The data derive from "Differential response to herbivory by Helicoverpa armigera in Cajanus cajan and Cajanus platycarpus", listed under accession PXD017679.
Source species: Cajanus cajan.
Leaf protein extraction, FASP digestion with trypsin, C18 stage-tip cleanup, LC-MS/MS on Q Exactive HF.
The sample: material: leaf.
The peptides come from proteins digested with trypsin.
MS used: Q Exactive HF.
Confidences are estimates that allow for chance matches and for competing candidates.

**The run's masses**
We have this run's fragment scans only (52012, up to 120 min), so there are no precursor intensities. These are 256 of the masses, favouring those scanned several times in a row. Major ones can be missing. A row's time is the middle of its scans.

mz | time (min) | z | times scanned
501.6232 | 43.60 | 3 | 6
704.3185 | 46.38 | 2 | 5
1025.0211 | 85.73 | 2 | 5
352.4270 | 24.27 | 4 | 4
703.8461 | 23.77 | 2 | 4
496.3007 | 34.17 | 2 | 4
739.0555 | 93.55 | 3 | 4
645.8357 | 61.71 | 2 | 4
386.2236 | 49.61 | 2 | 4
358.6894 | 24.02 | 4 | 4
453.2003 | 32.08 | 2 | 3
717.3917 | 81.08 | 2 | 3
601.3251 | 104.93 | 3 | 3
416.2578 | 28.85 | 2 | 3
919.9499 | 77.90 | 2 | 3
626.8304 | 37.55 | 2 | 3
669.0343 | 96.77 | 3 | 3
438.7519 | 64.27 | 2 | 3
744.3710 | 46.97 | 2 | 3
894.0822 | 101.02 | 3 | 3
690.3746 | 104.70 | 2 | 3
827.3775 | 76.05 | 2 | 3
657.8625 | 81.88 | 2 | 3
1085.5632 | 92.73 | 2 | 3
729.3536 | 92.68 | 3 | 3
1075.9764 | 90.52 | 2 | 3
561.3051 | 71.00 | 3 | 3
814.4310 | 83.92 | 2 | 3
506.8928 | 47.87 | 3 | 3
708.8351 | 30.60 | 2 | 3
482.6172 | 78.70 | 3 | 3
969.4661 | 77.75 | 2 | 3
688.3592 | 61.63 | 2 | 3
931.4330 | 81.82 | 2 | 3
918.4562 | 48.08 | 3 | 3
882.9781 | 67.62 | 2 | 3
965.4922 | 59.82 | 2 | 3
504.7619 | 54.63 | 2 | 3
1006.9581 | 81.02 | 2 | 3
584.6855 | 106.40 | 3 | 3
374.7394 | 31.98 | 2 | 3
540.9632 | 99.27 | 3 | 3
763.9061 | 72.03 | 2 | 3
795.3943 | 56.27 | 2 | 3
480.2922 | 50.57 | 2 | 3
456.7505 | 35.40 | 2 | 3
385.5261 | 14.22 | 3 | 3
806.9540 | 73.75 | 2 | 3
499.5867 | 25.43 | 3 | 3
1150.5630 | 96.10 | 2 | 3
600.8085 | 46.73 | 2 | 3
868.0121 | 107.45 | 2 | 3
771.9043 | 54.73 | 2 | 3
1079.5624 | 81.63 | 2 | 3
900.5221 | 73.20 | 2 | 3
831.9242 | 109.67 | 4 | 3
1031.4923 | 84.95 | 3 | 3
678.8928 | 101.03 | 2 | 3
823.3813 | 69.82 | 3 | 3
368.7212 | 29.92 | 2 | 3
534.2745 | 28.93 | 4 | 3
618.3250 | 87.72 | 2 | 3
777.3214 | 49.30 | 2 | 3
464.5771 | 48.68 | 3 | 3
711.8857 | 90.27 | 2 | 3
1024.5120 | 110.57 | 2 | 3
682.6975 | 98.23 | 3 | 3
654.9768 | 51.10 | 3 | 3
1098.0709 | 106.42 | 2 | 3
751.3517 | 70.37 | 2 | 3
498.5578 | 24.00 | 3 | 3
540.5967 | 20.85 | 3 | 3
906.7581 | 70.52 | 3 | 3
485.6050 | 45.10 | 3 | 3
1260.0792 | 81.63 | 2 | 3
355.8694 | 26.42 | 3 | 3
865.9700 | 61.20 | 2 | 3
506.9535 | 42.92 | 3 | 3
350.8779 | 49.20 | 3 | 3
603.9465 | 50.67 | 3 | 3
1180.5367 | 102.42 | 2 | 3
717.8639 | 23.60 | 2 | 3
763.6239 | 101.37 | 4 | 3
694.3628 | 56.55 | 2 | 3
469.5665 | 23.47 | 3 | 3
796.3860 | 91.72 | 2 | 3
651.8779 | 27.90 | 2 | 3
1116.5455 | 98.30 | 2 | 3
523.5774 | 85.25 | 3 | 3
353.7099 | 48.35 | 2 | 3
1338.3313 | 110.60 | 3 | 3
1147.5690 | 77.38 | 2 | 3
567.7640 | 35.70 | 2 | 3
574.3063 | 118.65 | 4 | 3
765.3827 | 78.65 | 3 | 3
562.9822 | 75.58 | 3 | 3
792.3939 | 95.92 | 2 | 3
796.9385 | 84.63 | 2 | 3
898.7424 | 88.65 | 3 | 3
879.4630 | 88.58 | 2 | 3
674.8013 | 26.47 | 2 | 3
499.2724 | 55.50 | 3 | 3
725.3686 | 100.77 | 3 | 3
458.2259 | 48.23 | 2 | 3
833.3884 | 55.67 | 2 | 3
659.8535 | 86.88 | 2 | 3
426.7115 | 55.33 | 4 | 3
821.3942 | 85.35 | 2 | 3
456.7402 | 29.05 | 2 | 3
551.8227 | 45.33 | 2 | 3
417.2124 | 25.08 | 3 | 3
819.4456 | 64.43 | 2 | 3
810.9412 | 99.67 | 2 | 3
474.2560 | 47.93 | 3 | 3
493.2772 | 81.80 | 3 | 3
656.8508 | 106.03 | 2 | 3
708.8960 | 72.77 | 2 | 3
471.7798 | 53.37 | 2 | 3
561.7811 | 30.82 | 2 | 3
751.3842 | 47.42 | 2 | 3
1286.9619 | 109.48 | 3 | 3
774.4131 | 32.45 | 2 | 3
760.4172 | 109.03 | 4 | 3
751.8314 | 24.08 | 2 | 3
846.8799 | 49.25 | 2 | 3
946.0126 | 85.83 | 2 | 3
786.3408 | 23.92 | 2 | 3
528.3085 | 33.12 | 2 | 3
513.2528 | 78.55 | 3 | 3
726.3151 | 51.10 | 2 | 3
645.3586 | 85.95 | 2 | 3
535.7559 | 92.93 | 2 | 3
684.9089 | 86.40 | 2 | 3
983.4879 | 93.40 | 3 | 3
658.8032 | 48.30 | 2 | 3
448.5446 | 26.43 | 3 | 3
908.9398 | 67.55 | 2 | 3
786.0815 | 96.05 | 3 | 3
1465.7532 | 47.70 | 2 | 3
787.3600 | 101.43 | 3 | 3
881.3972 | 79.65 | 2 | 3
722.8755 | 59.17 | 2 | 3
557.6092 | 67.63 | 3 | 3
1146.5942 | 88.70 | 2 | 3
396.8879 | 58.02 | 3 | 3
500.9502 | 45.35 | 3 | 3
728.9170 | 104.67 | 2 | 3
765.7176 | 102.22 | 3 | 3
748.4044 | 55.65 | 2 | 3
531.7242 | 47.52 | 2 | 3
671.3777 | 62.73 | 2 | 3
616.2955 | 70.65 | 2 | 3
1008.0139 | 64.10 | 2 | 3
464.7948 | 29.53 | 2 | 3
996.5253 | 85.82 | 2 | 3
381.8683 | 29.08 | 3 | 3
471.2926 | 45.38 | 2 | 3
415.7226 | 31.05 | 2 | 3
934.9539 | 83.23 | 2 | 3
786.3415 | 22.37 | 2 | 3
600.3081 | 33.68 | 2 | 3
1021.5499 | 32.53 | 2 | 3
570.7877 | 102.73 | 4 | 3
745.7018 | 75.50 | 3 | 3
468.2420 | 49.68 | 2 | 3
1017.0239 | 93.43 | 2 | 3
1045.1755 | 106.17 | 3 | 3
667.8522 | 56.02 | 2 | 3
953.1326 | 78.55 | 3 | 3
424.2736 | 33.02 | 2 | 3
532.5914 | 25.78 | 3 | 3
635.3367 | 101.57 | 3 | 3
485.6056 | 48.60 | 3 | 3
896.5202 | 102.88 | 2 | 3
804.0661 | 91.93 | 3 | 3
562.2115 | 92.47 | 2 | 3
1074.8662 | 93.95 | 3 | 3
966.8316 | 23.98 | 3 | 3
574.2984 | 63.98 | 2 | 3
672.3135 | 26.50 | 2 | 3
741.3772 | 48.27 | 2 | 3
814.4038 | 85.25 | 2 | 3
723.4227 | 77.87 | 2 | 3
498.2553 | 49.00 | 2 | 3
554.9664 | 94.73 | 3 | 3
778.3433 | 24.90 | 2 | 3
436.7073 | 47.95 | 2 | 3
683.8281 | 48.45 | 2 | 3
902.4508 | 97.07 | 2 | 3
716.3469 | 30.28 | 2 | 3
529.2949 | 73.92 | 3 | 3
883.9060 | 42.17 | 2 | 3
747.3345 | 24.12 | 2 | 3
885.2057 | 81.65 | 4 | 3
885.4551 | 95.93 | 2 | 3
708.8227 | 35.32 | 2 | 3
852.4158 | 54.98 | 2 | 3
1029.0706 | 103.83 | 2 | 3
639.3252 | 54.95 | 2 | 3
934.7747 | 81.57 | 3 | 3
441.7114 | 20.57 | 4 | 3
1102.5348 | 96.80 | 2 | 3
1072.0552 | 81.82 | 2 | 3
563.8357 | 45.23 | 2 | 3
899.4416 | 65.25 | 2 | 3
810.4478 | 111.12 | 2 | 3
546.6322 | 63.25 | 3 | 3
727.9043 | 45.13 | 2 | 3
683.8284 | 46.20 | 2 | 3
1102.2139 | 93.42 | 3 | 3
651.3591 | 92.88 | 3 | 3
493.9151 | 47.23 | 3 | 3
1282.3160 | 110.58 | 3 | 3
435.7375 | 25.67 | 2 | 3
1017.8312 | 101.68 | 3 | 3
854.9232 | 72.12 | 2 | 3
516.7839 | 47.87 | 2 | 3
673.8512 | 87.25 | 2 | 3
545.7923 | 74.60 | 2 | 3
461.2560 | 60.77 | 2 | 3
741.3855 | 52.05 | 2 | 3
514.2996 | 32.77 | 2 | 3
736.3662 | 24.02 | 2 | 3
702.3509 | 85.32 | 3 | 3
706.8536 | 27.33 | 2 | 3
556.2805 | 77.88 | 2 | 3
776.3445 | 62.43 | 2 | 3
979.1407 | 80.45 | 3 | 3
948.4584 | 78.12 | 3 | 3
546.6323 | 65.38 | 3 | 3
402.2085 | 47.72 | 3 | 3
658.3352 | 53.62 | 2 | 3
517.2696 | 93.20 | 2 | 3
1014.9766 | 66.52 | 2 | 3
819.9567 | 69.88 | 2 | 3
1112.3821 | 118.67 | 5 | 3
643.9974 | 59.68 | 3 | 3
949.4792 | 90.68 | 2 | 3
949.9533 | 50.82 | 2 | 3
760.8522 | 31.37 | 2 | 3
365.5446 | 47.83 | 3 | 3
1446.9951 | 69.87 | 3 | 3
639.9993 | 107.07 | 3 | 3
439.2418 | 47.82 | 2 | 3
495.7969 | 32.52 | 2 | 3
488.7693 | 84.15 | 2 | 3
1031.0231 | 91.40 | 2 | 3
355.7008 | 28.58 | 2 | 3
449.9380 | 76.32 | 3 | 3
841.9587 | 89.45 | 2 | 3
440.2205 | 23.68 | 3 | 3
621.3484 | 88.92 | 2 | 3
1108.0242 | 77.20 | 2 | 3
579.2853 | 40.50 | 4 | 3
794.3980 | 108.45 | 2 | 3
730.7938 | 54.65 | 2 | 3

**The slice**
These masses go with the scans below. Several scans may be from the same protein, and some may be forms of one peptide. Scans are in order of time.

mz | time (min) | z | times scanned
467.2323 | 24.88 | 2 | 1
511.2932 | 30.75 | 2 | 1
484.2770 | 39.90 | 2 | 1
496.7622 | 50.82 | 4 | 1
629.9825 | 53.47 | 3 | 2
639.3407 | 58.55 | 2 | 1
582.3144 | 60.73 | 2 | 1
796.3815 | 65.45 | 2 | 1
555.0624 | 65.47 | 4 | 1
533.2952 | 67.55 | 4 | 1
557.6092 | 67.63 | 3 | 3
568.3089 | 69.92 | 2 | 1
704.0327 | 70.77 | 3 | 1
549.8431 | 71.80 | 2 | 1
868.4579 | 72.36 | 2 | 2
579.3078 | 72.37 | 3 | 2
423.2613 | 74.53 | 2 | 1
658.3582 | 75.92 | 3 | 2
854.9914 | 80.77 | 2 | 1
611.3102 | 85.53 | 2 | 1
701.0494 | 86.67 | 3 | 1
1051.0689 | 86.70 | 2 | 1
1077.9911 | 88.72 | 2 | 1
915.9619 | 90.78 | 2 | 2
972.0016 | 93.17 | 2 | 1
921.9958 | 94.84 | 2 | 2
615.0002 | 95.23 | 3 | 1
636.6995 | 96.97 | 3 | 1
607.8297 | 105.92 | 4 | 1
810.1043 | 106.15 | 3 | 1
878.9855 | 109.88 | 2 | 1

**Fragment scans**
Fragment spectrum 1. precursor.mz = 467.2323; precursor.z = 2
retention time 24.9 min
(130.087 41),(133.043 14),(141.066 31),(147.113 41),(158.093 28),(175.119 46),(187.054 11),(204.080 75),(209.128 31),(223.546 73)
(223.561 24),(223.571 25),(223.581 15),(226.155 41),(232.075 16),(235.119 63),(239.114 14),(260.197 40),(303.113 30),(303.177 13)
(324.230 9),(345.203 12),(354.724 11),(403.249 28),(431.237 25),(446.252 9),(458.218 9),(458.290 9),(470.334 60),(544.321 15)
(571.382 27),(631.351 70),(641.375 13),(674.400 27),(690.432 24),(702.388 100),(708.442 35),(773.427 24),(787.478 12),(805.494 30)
Likeliest peptide: C[Carbamidomethyl]AASLNAAR
Confidence in the match: 99%
Annotation:
133.043	a_1
158.093	y_1-NH3
175.119	y_1
204.080	a_2
232.075	b_2
303.113	b_3
431.237	y_4
544.321	y_5
631.351	y_6
702.388	y_7
773.427	y_8

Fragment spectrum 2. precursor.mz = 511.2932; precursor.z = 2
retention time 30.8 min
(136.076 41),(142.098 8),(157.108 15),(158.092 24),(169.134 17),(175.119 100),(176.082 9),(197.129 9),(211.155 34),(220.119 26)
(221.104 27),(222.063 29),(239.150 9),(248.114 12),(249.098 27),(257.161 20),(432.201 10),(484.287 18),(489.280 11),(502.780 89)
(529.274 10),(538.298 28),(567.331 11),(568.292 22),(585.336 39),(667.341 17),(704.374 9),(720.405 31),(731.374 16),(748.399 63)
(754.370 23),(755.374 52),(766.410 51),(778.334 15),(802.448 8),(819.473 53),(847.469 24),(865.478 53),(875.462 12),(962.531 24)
Likeliest peptide: RVVETYVR
Confidence in the match: 99%
Annotation:
136.076	immonium Y
157.108	y_1-H2O
158.092	y_1-NH3
175.119	y_1
239.150	b_2-NH3
257.161	y_2-NH3
484.287	b_4
502.780	prec-NH3++
538.298	y_4
567.331	b_5-H2O
585.336	b_5
667.341	y_5
720.405	a_6
731.374	b_6-NH3
748.399	b_6
766.410	y_6
819.473	a_7
847.469	b_7
865.478	y_7

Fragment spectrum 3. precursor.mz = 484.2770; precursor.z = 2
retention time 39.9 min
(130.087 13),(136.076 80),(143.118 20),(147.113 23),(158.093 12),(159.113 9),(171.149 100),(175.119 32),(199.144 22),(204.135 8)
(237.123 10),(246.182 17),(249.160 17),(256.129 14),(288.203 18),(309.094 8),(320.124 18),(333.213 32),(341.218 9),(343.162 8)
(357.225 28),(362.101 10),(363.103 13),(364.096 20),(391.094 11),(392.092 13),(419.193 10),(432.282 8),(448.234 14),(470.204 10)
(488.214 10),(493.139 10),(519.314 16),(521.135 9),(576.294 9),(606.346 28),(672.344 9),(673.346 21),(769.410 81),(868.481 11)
Likeliest peptide: VVYSSVSVK
Confidence in the match: 99%
Annotation:
130.087	y_1-NH3
136.076	immonium Y
147.113	y_1
171.149	a_2
199.144	b_2
246.182	y_2
333.213	y_3
432.282	y_4
519.314	y_5
606.346	y_6
769.410	y_7
868.481	y_8

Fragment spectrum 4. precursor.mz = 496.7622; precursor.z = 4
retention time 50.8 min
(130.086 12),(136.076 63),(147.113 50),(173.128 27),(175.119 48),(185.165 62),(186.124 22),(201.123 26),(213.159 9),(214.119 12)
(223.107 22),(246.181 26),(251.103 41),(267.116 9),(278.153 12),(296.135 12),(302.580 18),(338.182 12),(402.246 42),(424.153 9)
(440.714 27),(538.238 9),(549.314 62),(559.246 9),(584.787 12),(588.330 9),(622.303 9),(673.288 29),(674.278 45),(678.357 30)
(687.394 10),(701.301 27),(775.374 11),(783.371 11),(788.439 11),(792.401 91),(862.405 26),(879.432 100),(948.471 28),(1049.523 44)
Likeliest peptide: VIVNNVTGHTC[Carbamidomethyl]TVHIYR with an M+1 precursor
Confidence in the match: 99%
Annotation:
136.076	immonium Y
175.119	y_1
185.165	a_2
213.159	b_2
296.135	int(TGH)
338.182	y_2
584.787	y_9-H2O++
588.330	y_4
622.303	y_10++
687.394	y_5
788.439	y_6
948.471	y_7
1049.523	y_8

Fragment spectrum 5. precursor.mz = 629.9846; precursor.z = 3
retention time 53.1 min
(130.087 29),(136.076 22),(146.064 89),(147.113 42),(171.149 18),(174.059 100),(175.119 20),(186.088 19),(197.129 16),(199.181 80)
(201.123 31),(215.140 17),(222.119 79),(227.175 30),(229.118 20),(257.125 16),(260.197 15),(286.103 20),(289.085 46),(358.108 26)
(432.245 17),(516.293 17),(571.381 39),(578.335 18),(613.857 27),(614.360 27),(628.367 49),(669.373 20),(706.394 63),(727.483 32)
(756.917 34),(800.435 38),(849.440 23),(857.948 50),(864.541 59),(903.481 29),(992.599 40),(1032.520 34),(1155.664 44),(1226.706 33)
Likeliest peptide: [Acetyl]-MDSTGQAYQHRPLTIK
Confidence in the match: 99%
Annotation:
130.087	y_1-NH3
136.076	immonium Y
146.064	a_1
147.113	y_1
174.059	b_1
186.088	int(GQ)
197.129	int(LT-H2O)
215.140	int(LT)
257.125	int(GQA)
260.197	y_2
289.085	b_2
358.108	b_3-H2O
571.381	y_5
578.335	y_9++
613.857	y_10++
614.360	y_10++ isotope
669.373	y_11-NH3++
706.394	y_12++
727.483	y_6
756.917	y_13++
800.435	y_14++
849.440	y_15-NH3++
857.948	y_15++
864.541	y_7
992.599	y_8
1155.664	y_9
1226.706	y_10

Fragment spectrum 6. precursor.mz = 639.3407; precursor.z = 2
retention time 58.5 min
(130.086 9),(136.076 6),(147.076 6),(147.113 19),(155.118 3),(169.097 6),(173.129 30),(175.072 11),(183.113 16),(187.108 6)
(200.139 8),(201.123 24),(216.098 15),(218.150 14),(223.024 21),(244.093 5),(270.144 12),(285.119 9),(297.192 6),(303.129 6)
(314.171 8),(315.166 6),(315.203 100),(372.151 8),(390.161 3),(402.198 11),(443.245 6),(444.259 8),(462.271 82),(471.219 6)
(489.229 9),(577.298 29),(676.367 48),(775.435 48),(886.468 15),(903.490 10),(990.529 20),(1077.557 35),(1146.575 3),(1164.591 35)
Likeliest peptide: ISSSQVVDFPAK
Confidence in the match: 99%
Annotation:
130.086	y_1-NH3
147.076	int(SS-CO)
147.113	y_1
169.097	int(PA)
173.129	a_2
175.072	int(SS)
183.113	b_2-H2O
200.139	y_2-H2O
201.123	b_2
216.098	int(SQ)
218.150	y_2
270.144	b_3-H2O
285.119	int(SSQ-H2O)
297.192	y_3-H2O
303.129	int(SSQ)
314.171	int(VVD)
315.166	int(SQV)
315.203	y_3
390.161	int(SSSQ)
402.198	int(SSQV)
443.245	y_8-H2O++
444.259	y_4-H2O
462.271	y_4
577.298	y_5
676.367	y_6
775.435	y_7
886.468	y_8-NH3
903.490	y_8
990.529	y_9
1077.557	y_10
1146.575	y_11-H2O
1164.591	y_11

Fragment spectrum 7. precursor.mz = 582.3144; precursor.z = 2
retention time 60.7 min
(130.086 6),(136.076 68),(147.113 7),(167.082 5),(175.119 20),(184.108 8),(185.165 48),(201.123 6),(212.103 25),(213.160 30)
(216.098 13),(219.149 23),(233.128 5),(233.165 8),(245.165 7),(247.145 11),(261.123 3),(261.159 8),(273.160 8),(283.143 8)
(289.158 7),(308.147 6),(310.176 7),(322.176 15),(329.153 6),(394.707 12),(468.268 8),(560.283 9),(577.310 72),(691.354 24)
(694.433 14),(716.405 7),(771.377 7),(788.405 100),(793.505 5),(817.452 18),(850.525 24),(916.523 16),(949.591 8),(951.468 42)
Likeliest peptide: LVYPNPAAYR
Confidence in the match: 99%
Annotation:
136.076	immonium Y
175.119	y_1
184.108	int(PN-CO)
185.165	a_2
212.103	int(PN)
213.160	b_2
233.128	int(YP-CO)
261.123	int(YP)
289.158	y_5++
394.707	y_7++
560.283	y_5-NH3
577.310	y_5
691.354	y_6
771.377	y_7-NH3
788.405	y_7
951.468	y_8

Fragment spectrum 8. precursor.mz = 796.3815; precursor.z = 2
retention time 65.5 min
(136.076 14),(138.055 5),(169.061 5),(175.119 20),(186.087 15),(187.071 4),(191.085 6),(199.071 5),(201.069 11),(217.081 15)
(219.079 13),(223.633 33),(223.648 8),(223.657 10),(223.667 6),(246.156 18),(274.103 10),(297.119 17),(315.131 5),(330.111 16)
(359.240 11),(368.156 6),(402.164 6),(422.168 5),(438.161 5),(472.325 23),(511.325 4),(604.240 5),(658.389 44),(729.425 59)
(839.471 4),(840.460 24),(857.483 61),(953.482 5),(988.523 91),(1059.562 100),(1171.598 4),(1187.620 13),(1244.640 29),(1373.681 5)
Likeliest peptide: MSEGQAMQAGELIAR
Confidence in the match: 99%
Annotation:
169.061	int(EG-H2O)
175.119	y_1
186.087	int(GQ)
187.071	int(EG)
191.085	a_2
199.071	int(SE-H2O)
201.069	b_2-H2O
217.081	int(SE)
219.079	b_2
246.156	y_2
274.103	int(SEG)
297.119	int(EGQ-H2O)
315.131	int(EGQ)
330.111	b_3-H2O
359.240	y_3
402.164	int(SEGQ)
472.325	y_4
604.240	b_6
658.389	y_6
729.425	y_7
839.471	y_8-H2O
840.460	y_8-NH3
857.483	y_8
988.523	y_9
1059.562	y_10
1187.620	y_11
1244.640	y_12
1373.681	y_13

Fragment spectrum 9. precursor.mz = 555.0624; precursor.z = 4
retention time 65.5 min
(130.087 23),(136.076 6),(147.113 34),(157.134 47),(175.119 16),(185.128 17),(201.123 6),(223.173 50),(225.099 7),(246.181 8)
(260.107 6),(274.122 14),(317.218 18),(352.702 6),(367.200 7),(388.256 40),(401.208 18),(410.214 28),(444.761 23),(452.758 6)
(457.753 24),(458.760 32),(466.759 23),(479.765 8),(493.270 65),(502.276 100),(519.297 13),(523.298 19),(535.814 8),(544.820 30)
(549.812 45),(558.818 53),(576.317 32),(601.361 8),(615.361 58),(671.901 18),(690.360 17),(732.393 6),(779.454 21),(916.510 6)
Likeliest peptide: ALGGNRPIHSILIANNGMAAVK
Confidence in the match: 99%
Annotation:
130.087	y_1-NH3
147.113	y_1
157.134	a_2
185.128	b_2
201.123	int(SI)
225.099	int(HS)
246.181	y_2
260.107	int(GMA)
274.122	int(MAA)
317.218	y_3
388.256	y_4
458.760	b_9++
493.270	b_10-H2O++
502.276	b_10++
519.297	y_5
549.812	b_11-H2O++
558.818	b_11++
576.317	y_6
615.361	b_12++
671.901	b_13++
690.360	y_7
779.454	b_8
916.510	b_9

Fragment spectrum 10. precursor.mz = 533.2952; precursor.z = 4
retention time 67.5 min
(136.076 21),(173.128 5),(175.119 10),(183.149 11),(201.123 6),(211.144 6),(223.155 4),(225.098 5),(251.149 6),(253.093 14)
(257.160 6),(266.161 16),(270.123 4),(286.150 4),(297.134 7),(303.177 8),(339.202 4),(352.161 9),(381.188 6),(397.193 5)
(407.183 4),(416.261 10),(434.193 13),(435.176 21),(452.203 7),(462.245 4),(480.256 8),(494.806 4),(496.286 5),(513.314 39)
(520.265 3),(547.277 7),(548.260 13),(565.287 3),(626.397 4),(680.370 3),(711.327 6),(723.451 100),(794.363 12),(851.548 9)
Likeliest peptide: QWHLYTVVDHKPLPIQR
Confidence in the match: 99%
Annotation:
136.076	immonium Y
173.128	int(TV-CO)
175.119	y_1
183.149	int(PL-CO)
201.123	int(TV)
211.144	int(PL)
223.155	int(HL-CO)
225.098	int(DH-CO)
251.149	int(HL)
253.093	int(DH)
257.160	y_4++
266.161	int(HK)
286.150	y_2-NH3
297.134	b_2-H2O
303.177	y_2
339.202	int(PIQ)
352.161	int(VDH)
381.188	int(DHK)
416.261	y_3
434.193	b_3-H2O
435.176	b_3-NH3
452.203	b_3
480.256	int(VDHK)
494.806	y_8++
496.286	y_4-NH3
513.314	y_4
547.277	b_4-H2O
548.260	b_4-NH3
565.287	b_4
626.397	y_5
711.327	b_5-NH3
723.451	y_6
851.548	y_7

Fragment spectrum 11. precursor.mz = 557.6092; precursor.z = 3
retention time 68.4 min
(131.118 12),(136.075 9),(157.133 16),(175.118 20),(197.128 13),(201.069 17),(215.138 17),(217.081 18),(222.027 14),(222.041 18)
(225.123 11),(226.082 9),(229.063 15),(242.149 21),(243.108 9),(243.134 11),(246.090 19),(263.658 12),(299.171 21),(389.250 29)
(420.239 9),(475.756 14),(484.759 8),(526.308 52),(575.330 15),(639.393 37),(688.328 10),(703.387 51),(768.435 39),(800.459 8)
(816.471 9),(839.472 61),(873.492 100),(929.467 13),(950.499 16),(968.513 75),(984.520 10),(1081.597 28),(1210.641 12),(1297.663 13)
Likeliest peptide: MNQSEIEAEIHTLR
Confidence in the match: 99%
Annotation:
175.118	y_1
197.128	int(TL-H2O)
215.138	int(TL)
217.081	int(SE)
225.123	int(EI-H2O)
229.063	b_2-NH3
243.108	int(NQ)
243.134	int(EI)
246.090	b_2
263.658	y_4++
389.250	y_3
420.239	y_7++
475.756	y_8-H2O++
484.759	y_8++
526.308	y_4
639.393	y_5
768.435	y_6
839.472	y_7
950.499	y_8-H2O
968.513	y_8
1081.597	y_9
1210.641	y_10
1297.663	y_11

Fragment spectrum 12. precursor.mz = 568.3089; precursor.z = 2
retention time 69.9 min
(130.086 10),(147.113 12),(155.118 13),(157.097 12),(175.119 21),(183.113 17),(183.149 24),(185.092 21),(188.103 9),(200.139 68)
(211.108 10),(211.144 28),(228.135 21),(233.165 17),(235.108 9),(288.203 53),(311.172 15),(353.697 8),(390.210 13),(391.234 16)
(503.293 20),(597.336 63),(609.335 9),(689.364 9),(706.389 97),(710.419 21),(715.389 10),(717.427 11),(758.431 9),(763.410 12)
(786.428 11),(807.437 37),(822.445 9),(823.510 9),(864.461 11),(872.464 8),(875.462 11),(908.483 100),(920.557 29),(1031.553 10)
Likeliest peptide: NLTTPSIFSR
Confidence in the match: 99%
Annotation:
157.097	int(PS-CO)
175.119	y_1
185.092	int(PS)
200.139	a_2
211.108	b_2-NH3
228.135	b_2
235.108	int(FS)
311.172	b_3-H2O
353.697	y_6++
609.335	y_5
689.364	y_6-NH3
706.389	y_6
807.437	y_7
908.483	y_8

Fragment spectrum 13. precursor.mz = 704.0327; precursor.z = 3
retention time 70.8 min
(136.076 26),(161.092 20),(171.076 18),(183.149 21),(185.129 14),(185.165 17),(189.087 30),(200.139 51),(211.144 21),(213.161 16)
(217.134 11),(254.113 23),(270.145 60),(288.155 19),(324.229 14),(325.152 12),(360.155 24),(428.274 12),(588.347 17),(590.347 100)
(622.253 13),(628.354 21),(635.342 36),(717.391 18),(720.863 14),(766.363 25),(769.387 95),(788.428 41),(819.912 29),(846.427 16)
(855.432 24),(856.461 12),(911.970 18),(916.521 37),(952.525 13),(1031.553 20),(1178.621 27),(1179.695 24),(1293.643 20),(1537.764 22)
Likeliest peptide: TSVLATPFDFDKAESTRPK
Confidence in the match: 99%
Annotation:
161.092	a_2
171.076	b_2-H2O
185.129	int(LA)
185.165	int(VL-CO)
189.087	b_2
200.139	int(KA)
213.161	int(VL)
270.145	b_3-H2O
288.155	b_3
360.155	int(PFD)
588.347	y_5
622.253	int(PFDFD)
717.391	y_6
720.863	y_12++
769.387	y_13++
788.428	y_7
819.912	y_14++
846.427	y_15-H2O++
855.432	y_15++
911.970	y_16++
916.521	y_8
1031.553	y_9
1178.621	y_10
1293.643	y_11
1537.764	y_13

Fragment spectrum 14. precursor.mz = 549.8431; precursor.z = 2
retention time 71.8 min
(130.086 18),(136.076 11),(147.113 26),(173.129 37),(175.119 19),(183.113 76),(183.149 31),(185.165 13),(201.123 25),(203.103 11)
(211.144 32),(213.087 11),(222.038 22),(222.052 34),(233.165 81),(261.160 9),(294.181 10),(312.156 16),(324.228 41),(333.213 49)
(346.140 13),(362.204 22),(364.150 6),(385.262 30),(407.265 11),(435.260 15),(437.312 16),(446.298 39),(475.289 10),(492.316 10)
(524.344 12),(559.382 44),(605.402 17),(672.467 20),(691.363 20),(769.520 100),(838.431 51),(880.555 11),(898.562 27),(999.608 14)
Likeliest peptide: VTEPILISVK
Confidence in the match: 99%
Annotation:
130.086	y_1-NH3
147.113	y_1
173.129	a_2
183.113	b_2-H2O
183.149	int(PI-CO)
201.123	b_2
211.144	int(PI)
312.156	b_3-H2O
324.228	int(PIL)
333.213	y_3
385.262	y_7++
437.312	int(PILI)
446.298	y_4
524.344	int(PILIS)
559.382	y_5
672.467	y_6
769.520	y_7
880.555	y_8-H2O
898.562	y_8
999.608	y_9
Likely interfering peptide: FIFSEISQK (2+), giving b_2 261.160, y_3 362.204, y_4 475.289, y_6 691.363, y_7 838.431

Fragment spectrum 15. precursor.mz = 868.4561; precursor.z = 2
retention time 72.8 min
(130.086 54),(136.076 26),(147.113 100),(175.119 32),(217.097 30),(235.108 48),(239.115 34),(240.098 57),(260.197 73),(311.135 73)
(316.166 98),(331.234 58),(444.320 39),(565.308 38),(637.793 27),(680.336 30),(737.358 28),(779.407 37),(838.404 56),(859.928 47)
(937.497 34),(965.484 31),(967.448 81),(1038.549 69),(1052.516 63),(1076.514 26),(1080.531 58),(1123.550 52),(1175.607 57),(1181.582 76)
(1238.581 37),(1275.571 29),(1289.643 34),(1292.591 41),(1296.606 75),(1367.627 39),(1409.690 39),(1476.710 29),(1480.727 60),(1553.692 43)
Likeliest peptide: FSVLNHTNYSELALK
Confidence in the match: 99%
Annotation:
130.086	y_1-NH3
136.076	immonium Y
147.113	y_1
217.097	b_2-H2O
235.108	b_2
239.115	int(HT)
260.197	y_2
316.166	b_3-H2O
331.234	y_3
444.320	y_4
637.793	b_11-H2O++
937.497	y_8
1038.549	y_9
1076.514	b_9
1175.607	y_10
1275.571	b_11-NH3
1289.643	y_11
1292.591	b_11
1476.710	b_13

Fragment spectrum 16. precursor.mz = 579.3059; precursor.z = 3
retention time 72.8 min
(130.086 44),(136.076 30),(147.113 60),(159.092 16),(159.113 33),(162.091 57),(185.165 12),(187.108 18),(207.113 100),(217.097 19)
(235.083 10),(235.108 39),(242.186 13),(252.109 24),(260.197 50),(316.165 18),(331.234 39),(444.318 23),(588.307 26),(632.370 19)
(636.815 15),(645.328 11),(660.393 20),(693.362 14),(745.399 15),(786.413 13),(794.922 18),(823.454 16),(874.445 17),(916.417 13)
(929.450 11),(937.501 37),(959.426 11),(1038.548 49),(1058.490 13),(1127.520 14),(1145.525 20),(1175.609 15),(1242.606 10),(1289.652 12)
The same neutral mass as scan 15, in a different charge state and at about the same time. The peaks in common include scan 15's y_1, y_2, y_3, y_4, y_8, y_9, y_10 and y_11.
Likeliest peptide: FSVLNHTNYSELALK
Confidence in the match: 99%
Annotation:
130.086	y_1-NH3
136.076	immonium Y
147.113	y_1
159.113	int(SV-CO)
187.108	int(SV)
207.113	a_2
217.097	b_2-H2O
235.108	b_2
242.186	y_2-H2O
252.109	int(NH)
260.197	y_2
316.165	b_3-H2O
331.234	y_3
444.318	y_4
588.307	y_10++
636.815	y_11-NH3++
645.328	y_11++
660.393	y_6
693.362	y_12-NH3++
786.413	y_14-NH3++
794.922	y_14++
823.454	y_7
937.501	y_8
1038.548	y_9
1175.609	y_10
1289.652	y_11

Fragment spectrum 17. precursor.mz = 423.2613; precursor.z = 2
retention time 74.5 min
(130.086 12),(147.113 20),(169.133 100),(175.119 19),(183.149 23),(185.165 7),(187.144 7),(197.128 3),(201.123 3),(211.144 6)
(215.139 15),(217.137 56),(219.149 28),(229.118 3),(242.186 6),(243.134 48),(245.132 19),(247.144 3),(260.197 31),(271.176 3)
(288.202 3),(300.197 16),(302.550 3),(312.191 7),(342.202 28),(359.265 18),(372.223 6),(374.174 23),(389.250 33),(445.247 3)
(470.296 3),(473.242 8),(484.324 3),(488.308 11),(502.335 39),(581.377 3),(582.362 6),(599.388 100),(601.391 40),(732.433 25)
Likeliest peptide: LMLEVLK
Confidence in the match: 98%
Annotation:
130.086	y_1-NH3
147.113	y_1
217.137	a_2
242.186	y_2-H2O
245.132	b_2
260.197	y_2
342.202	int(LEV)
359.265	y_3
374.174	int(MLE)
470.296	y_4-H2O
473.242	int(MLEV)
488.308	y_4
601.391	y_5
732.433	y_6

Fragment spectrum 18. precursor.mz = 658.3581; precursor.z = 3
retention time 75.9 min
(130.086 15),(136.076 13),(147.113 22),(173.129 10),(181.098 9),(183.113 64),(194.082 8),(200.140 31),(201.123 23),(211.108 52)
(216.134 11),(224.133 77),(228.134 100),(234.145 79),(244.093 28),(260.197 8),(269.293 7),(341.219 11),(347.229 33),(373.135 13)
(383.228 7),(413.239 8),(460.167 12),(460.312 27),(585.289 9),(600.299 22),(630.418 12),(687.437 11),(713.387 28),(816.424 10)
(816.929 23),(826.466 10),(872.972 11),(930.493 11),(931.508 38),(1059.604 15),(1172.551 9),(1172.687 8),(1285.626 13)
Likeliest peptide: LNLSENELKDEGAVLISK with an M+1 precursor
Confidence in the match: 99%
Annotation:
130.086	y_1-NH3
147.113	y_1
173.129	int(LS-CO)
183.113	int(LS-H2O)
200.140	a_2
201.123	int(LS)
211.108	b_2-NH3
216.134	y_2-H2O
228.134	b_2
234.145	y_2
244.093	int(EN)
341.219	b_3
347.229	y_3
373.135	int(ENE)
460.167	int(SENE)
460.312	y_4
630.418	y_6
687.437	y_7
816.424	y_15++
816.929	y_15++ isotope
872.972	y_16++
931.508	y_9
1059.604	y_10
1172.687	y_11
1285.626	b_11

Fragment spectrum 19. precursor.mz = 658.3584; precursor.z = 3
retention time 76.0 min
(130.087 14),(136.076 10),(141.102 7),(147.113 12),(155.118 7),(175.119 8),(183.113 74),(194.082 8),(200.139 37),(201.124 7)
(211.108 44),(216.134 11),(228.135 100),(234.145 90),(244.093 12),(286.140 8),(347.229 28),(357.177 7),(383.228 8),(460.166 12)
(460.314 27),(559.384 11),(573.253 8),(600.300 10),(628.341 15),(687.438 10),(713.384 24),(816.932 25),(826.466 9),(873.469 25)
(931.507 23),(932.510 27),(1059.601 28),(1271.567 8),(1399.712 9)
Likeliest peptide: LNLSENELKDEGAVLISK with an M+1 precursor
Confidence in the match: 85%
Runners-up: LNLSEN[Deamidated]ELKDEGAVLISK (prob. 10%)
Annotation (best match):
130.087	y_1-NH3
147.113	y_1
183.113	int(LS-H2O)
200.139	a_2
201.124	int(LS)
211.108	b_2-NH3
216.134	y_2-H2O
228.135	b_2
234.145	y_2
244.093	int(EN)
347.229	y_3
357.177	int(NEL)
460.166	int(SENE)
460.314	y_4
559.384	y_5
687.438	y_7
931.507	y_9
932.510	y_9 isotope
1059.601	y_10

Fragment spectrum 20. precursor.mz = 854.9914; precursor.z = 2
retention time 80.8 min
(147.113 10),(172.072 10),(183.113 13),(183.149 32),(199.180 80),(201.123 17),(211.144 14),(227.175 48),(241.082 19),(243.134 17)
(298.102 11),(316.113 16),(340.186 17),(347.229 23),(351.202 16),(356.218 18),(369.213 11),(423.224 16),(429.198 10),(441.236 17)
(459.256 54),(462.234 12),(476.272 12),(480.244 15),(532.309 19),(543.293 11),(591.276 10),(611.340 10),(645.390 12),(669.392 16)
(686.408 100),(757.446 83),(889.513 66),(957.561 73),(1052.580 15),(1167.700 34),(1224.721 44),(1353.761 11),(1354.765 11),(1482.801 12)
Likeliest peptide: IIEEGPITVAPIETVK
Confidence in the match: 99%
Annotation:
147.113	y_1
183.113	int(TV-H2O)
183.149	int(PI-CO)
199.180	a_2
201.123	int(TV)
211.144	int(PI)
227.175	b_2
243.134	int(IE)
298.102	int(EEG-H2O)
316.113	int(EEG)
340.186	int(PIE)
347.229	y_3
356.218	b_3
369.213	int(GPIT)
429.198	int(IEEG)
441.236	int(PIET)
476.272	y_4
686.408	y_6
757.446	y_7
957.561	y_9
1167.700	y_11
1224.721	y_12
1353.761	y_13
1354.765	y_13 isotope
1482.801	y_14

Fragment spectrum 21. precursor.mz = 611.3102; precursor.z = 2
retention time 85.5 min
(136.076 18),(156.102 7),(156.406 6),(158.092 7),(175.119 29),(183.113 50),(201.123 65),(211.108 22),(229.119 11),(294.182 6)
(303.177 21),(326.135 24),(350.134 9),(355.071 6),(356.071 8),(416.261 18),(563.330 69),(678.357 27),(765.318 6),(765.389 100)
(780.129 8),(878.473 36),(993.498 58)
Likeliest peptide: EVDLSDFIAGR
Confidence in the match: 99%
Annotation:
158.092	y_1-NH3
175.119	y_1
201.123	a_2
211.108	b_2-H2O
229.119	b_2
303.177	y_3
326.135	b_3-H2O
350.134	int(SDF)
416.261	y_4
563.330	y_5
678.357	y_6
765.389	y_7
878.473	y_8
993.498	y_9

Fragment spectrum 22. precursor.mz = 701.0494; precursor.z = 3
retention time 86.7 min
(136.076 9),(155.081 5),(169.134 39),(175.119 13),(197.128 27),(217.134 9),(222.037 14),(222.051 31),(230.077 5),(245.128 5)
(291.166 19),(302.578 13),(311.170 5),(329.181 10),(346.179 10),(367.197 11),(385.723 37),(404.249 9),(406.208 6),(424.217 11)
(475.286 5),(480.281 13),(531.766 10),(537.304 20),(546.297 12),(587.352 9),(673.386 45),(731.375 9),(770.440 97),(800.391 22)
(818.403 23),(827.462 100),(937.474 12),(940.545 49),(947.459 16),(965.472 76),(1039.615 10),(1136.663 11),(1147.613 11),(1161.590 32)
Likeliest peptide: KAEPFTGSFPVLGPPTAISGK
Confidence in the match: 99%
Annotation:
155.081	int(GP)
169.134	int(PV-CO)
197.128	int(PV)
217.134	int(PF-CO)
245.128	int(PF)
291.166	y_3
311.170	b_3-H2O
329.181	b_3
346.179	int(PFT)
367.197	int(PPTA)
385.723	y_8++
404.249	y_4
475.286	y_5
480.281	int(PPTAI)
531.766	b_10++
673.386	y_7
731.375	b_7
770.440	y_8
800.391	b_8-H2O
818.403	b_8
827.462	y_9
937.474	a_9
940.545	y_10
947.459	b_9-H2O
965.472	b_9
1039.615	y_11
1136.663	y_12
1161.590	b_11

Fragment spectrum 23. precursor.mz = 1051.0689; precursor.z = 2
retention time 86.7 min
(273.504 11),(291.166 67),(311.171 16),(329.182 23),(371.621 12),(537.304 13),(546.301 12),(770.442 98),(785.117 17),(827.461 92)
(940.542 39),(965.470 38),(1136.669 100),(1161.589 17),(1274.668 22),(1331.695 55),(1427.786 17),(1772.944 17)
Same neutral mass as scan 22, at another charge and at about the same time. Shared peaks include that scan's b_3, b_9, b_11, y_3, y_8, y_9, y_10 and y_12.
Likeliest peptide: KAEPFTGSFPVLGPPTAISGK
Confidence in the match: 90%
Annotation:
291.166	y_3
311.171	b_3-H2O
329.182	b_3
770.442	y_8
827.461	y_9
940.542	y_10
965.470	b_9
1136.669	y_12
1161.589	b_11
1274.668	b_12
1331.695	b_13
1427.786	y_15
1772.944	y_18

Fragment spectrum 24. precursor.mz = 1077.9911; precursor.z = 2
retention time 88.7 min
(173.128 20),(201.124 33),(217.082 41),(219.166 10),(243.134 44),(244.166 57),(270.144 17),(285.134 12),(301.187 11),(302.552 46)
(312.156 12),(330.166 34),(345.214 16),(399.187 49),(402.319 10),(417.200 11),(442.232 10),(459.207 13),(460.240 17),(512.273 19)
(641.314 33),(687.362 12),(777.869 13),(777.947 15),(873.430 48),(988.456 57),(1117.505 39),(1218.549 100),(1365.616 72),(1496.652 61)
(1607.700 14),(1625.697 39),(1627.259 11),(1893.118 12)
Likeliest peptide: SLSELEMFTEDGENIDTPK
Confidence in the match: 99%
Annotation:
173.128	a_2
201.124	b_2
217.082	int(SE)
243.134	int(EL)
244.166	y_2
270.144	b_3-H2O
312.156	int(LSE-H2O)
330.166	int(LSE)
345.214	y_3
399.187	b_4-H2O
417.200	b_4
442.232	y_4-H2O
459.207	int(SELE)
460.240	y_4
512.273	b_5-H2O
641.314	b_6-H2O
687.362	y_6
873.430	y_8
988.456	y_9
1117.505	y_10
1218.549	y_11
1365.616	y_12
1496.652	y_13
1607.700	y_14-H2O
1625.697	y_14

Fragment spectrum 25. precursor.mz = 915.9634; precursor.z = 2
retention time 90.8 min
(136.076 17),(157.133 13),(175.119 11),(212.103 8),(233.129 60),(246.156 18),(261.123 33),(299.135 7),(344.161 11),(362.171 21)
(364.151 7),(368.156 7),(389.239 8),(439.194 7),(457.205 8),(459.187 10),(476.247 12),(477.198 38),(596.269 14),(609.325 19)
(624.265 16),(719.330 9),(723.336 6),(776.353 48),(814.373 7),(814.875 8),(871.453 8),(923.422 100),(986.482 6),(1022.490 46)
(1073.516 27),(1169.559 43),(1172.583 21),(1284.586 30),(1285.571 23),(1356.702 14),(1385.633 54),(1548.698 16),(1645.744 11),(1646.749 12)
Likeliest peptide: ASASSAALVSDYVGYLEK
Confidence in the match: 90%
Annotation:
136.076	immonium Y
212.103	b_3-H2O
299.135	b_4-H2O
389.239	y_3
457.205	b_6-H2O
609.325	y_5
871.453	y_7
986.482	y_8
1073.516	y_9
1172.583	y_10
1356.702	y_12
Likely interfering peptide: ALPYTDFVFGNETEAR (2+), giving y_1 175.119, y_2 246.156, y_4 476.247, y_6 719.330, y_7 776.353, y_8 923.422, y_9 1022.490, y_10 1169.559, y_11 1284.586, y_12 1385.633, y_13 1548.698, y_14 1645.744

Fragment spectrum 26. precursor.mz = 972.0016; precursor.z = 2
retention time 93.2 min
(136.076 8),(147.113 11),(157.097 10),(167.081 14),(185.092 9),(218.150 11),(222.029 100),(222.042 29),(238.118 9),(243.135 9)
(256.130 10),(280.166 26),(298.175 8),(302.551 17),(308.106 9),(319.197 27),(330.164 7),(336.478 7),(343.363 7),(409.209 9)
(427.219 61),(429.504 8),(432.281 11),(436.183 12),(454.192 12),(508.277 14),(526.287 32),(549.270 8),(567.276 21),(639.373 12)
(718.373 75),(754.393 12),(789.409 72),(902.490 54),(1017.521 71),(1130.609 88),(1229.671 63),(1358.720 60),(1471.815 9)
Likeliest peptide: ESAPSLEVLDLAGNDITAK
Confidence in the match: 99%
Annotation:
147.113	y_1
157.097	int(PS-CO)
167.081	int(PS-H2O)
185.092	int(PS)
218.150	y_2
238.118	int(SAP-H2O)
243.135	int(LE)
256.130	int(SAP)
280.166	int(PSL-H2O)
298.175	int(PSL)
319.197	y_3
330.164	int(SLE)
427.219	int(PSLE)
432.281	y_4
454.192	b_5-H2O
526.287	int(PSLEV)
567.276	b_6-H2O
639.373	int(PSLEVL)
718.373	y_7
789.409	y_8
902.490	y_9
1017.521	y_10
1130.609	y_11
1229.671	y_12
1358.720	y_13

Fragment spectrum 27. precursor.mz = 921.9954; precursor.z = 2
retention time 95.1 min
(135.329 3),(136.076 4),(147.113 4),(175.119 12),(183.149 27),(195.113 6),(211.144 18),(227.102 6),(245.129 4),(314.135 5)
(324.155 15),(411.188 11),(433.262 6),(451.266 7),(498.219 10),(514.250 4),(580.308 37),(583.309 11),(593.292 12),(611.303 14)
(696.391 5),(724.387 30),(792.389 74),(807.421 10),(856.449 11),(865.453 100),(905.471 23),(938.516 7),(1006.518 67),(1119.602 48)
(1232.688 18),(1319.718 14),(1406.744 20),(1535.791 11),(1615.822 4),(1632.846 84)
Likeliest peptide: IPPESSLITIPDEIYR
Confidence in the match: 99%
Annotation:
136.076	immonium Y
175.119	y_1
183.149	a_2
195.113	int(PP)
211.144	b_2
227.102	int(PE)
314.135	int(PES)
324.155	int(PPE)
411.188	int(PPES)
451.266	y_3
498.219	int(PPESS)
514.250	int(PESSL)
580.308	y_4
583.309	a_6
593.292	b_6-H2O
611.303	b_6
696.391	a_7
724.387	b_7
792.389	y_6
856.449	y_15-H2O++
865.453	y_15++
905.471	y_7
938.516	b_9
1006.518	y_8
1119.602	y_9
1232.688	y_10
1319.718	y_11
1406.744	y_12
1535.791	y_13
1615.822	y_14-NH3
1632.846	y_14

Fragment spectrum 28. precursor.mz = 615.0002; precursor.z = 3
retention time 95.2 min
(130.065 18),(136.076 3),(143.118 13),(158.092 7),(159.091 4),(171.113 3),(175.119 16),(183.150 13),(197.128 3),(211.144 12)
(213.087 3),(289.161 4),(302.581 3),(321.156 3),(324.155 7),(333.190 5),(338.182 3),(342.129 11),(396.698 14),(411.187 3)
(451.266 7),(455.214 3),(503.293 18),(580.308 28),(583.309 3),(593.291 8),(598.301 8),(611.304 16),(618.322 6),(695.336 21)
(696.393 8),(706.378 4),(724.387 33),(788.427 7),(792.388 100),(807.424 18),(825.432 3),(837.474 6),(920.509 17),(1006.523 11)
Same neutral mass as scan 27, in a different charge state and at about the same time. Recurring here: scan 27's b_2, b_6, b_7, y_1, y_3, y_4, y_6 and y_8.
Likeliest peptide: IPPESSLITIPDEIYR
Confidence in the match: 99%
Annotation:
136.076	immonium Y
158.092	y_1-NH3
175.119	y_1
183.150	a_2
211.144	b_2
213.087	int(PD)
321.156	y_2-NH3
324.155	int(PPE)
338.182	y_2
342.129	int(PDE)
396.698	y_6++
411.187	int(PPES)
451.266	y_3
455.214	int(IPDE)
580.308	y_4
583.309	a_6
593.291	b_6-H2O
611.304	b_6
695.336	y_5
696.393	a_7
706.378	b_7-H2O
724.387	b_7
792.388	y_6
837.474	b_8
920.509	b_9-H2O
1006.523	y_8

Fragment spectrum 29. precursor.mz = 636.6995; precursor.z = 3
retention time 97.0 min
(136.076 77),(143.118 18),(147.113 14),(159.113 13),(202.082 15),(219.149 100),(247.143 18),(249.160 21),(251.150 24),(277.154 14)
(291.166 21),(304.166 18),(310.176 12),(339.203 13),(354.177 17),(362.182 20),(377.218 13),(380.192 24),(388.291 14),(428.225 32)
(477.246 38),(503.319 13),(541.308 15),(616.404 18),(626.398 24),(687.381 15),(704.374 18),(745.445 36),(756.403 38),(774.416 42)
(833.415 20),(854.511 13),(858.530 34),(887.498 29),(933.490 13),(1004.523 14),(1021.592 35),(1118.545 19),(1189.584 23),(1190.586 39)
Likeliest peptide: HLEPPLSIYLELDKLK
Confidence in the match: 99%
Annotation:
136.076	immonium Y
147.113	y_1
249.160	int(IY-CO)
251.150	b_2
277.154	int(IY)
362.182	b_3-H2O
380.192	b_3
388.291	y_3
477.246	b_4
503.319	y_4
616.404	y_5
687.381	b_6
745.445	y_6
756.403	b_7-H2O
774.416	b_7
858.530	y_7
887.498	b_8
1021.592	y_8

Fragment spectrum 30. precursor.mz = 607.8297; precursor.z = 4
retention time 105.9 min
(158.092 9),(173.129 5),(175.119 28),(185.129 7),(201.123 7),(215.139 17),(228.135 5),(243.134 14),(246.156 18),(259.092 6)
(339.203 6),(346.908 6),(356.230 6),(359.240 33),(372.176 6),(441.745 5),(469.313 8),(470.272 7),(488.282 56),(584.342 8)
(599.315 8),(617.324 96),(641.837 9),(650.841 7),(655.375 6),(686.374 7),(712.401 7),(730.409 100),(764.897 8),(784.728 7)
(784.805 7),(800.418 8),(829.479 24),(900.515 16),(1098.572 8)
Likeliest peptide: KINIDAGKEETTVEAVLEELAR
Confidence in the match: 99%
Annotation:
158.092	y_1-NH3
173.129	int(TV-CO)
175.119	y_1
185.129	int(LA)
201.123	int(TV)
215.139	int(LE-CO)
228.135	int(IN)
243.134	int(LE)
246.156	y_2
259.092	int(EE)
339.203	b_3-NH3
356.230	b_3
359.240	y_3
372.176	int(LEE)
469.313	b_4
470.272	y_4-H2O
488.282	y_4
584.342	b_5
599.315	y_5-H2O
617.324	y_5
641.837	b_12-H2O++
650.841	b_12++
655.375	b_6
712.401	b_7
730.409	y_6
764.897	b_14++
800.418	b_15++
829.479	y_7
900.515	y_8
1098.572	b_10

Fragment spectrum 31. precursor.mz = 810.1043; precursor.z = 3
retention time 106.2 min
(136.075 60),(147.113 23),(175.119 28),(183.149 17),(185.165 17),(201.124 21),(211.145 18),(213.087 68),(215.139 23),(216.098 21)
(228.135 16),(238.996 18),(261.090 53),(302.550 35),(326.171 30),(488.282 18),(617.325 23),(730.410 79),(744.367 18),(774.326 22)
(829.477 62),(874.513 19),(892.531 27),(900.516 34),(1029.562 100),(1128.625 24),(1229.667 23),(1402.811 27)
Same neutral mass as scan 30, in a different charge state and at about the same time. The peaks in common include that scan's y_1, y_4, y_5, y_6, y_7 and y_8.
Likeliest peptide: KINIDAGKEETTVEAVLEELAR
Confidence in the match: 90%
Annotation:
175.119	y_1
201.124	int(TV)
228.135	int(IN)
488.282	y_4
617.325	y_5
730.410	y_6
829.477	y_7
900.516	y_8
1029.562	y_9
1128.625	y_10
1229.667	y_11

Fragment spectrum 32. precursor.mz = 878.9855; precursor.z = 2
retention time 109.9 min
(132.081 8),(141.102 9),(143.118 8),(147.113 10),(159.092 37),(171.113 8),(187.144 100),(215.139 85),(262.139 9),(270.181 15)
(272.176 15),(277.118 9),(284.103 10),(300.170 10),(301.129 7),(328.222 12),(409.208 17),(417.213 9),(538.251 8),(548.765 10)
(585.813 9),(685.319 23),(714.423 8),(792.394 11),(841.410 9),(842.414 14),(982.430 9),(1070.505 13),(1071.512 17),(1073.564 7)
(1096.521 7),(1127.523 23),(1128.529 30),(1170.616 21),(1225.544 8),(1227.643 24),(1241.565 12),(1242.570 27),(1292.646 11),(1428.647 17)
Likeliest peptide: GIVFLGPPAISMAALGDK
Confidence in the match: 90%
Annotation:
143.118	a_2
147.113	y_1
171.113	b_2
262.139	y_2
270.181	b_3
585.813	y_12++
792.394	y_8
1073.564	y_11
1170.616	y_12
1227.643	y_13
Likely interfering peptide: TIIWNGPMGVFEFDK (2+), giving b_2 215.139, b_3 328.222, y_3 409.208, y_4 538.251, y_5 685.319, y_7 841.410

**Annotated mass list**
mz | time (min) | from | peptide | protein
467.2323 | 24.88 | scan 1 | C[Carbamidomethyl]AASLNAAR | Acetyl-CoA carboxylase (A0A151SDE1)
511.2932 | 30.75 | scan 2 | RVVETYVR | Acetyl-CoA carboxylase (A0A151SDE1)
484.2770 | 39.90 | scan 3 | VVYSSVSVK | Acetyl-CoA carboxylase (A0A151SDE1)
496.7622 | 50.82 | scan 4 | VIVNNVTGHTC[Carbamidomethyl]TVHIYR with an M+1 precursor | Acetyl-CoA carboxylase (A0A151SDE1)
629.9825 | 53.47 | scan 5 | [Acetyl]-MDSTGQAYQHRPLTIK | RAN GTPase-activating protein 1 (A0A151U4C5)
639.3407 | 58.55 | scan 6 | ISSSQVVDFPAK | Acetyl-CoA carboxylase (A0A151SDE1)
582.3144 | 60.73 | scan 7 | LVYPNPAAYR | Acetyl-CoA carboxylase (A0A151SDE1)
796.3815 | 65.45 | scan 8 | MSEGQAMQAGELIAR | Acetyl-CoA carboxylase (A0A151SDE1)
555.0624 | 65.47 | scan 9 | ALGGNRPIHSILIANNGMAAVK | Acetyl-CoA carboxylase (A0A151SDE1)
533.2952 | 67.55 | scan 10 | QWHLYTVVDHKPLPIQR | Acetyl-CoA carboxylase (A0A151SDE1)
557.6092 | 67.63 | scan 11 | MNQSEIEAEIHTLR | Acetyl-CoA carboxylase (A0A151SDE1)
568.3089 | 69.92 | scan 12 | NLTTPSIFSR | RAN GTPase-activating protein 1 (A0A151U4C5)
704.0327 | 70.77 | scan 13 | TSVLATPFDFDKAESTRPK | Acetyl-CoA carboxylase (A0A151SDE1)
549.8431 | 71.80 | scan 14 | VTEPILISVK | RAN GTPase-activating protein 1 (A0A151U4C5)
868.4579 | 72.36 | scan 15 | FSVLNHTNYSELALK | Acetyl-CoA carboxylase (A0A151SDE1)
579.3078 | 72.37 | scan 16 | FSVLNHTNYSELALK | Acetyl-CoA carboxylase (A0A151SDE1)
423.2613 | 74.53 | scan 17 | LMLEVLK | RAN GTPase-activating protein 1 (A0A151U4C5)
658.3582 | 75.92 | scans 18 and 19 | LNLSENELKDEGAVLISK with an M+1 precursor | RAN GTPase-activating protein 1 (A0A151U4C5)
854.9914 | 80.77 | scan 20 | IIEEGPITVAPIETVK | Acetyl-CoA carboxylase (A0A151SDE1)
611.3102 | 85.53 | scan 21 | EVDLSDFIAGR | RAN GTPase-activating protein 1 (A0A151U4C5)
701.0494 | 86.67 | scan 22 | KAEPFTGSFPVLGPPTAISGK | Acetyl-CoA carboxylase (A0A151SDE1)
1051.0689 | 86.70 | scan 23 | KAEPFTGSFPVLGPPTAISGK | Acetyl-CoA carboxylase (A0A151SDE1)
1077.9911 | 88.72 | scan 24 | SLSELEMFTEDGENIDTPK | Acetyl-CoA carboxylase (A0A151SDE1)
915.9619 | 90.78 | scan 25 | ASASSAALVSDYVGYLEK | Acetyl-CoA carboxylase (A0A151SDE1)
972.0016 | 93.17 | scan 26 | ESAPSLEVLDLAGNDITAK | RAN GTPase-activating protein 1 (A0A151U4C5)
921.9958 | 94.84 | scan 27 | IPPESSLITIPDEIYR | Acetyl-CoA carboxylase (A0A151SDE1)
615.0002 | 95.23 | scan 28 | IPPESSLITIPDEIYR | Acetyl-CoA carboxylase (A0A151SDE1)
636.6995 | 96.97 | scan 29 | HLEPPLSIYLELDKLK | Acetyl-CoA carboxylase (A0A151SDE1)
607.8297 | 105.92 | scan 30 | KINIDAGKEETTVEAVLEELAR | Acetyl-CoA carboxylase (A0A151SDE1)
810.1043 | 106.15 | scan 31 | KINIDAGKEETTVEAVLEELAR | Acetyl-CoA carboxylase (A0A151SDE1)
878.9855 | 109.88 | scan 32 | GIVFLGPPAISMAALGDK | Acetyl-CoA carboxylase (A0A151SDE1)

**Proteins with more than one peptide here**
- Scans 1, 2, 3, 4, 6, 7, 8, 9, 10, 11, 13, 15, 16, 20, 22, 23, 24, 25, 27, 28, 29, 30, 31 and 32: 20 peptides of Acetyl-CoA carboxylase (KK1_025241, A0A151SDE1). These scans cover residues 32-53, 147-164, 188-203, 303-318, 411-429, 567-584, 624-637, 747-761, 772-792, 797-805, 865-876, 984-993, 999-1013, 1033-1051, 1088-1095, 1281-1296, 1310-1326, 1412-1433, 1469-1485 and 1495-1503 of its 2250 residues.
- Scans 5, 12, 14, 17, 18, 19, 21 and 26: 7 peptides of RAN GTPase-activating protein 1 (KK1_006847, A0A151U4C5). These scans cover residues 1-16, 35-44, 95-101, 133-142, 147-157, 245-263 and 281-298 of its 399 residues.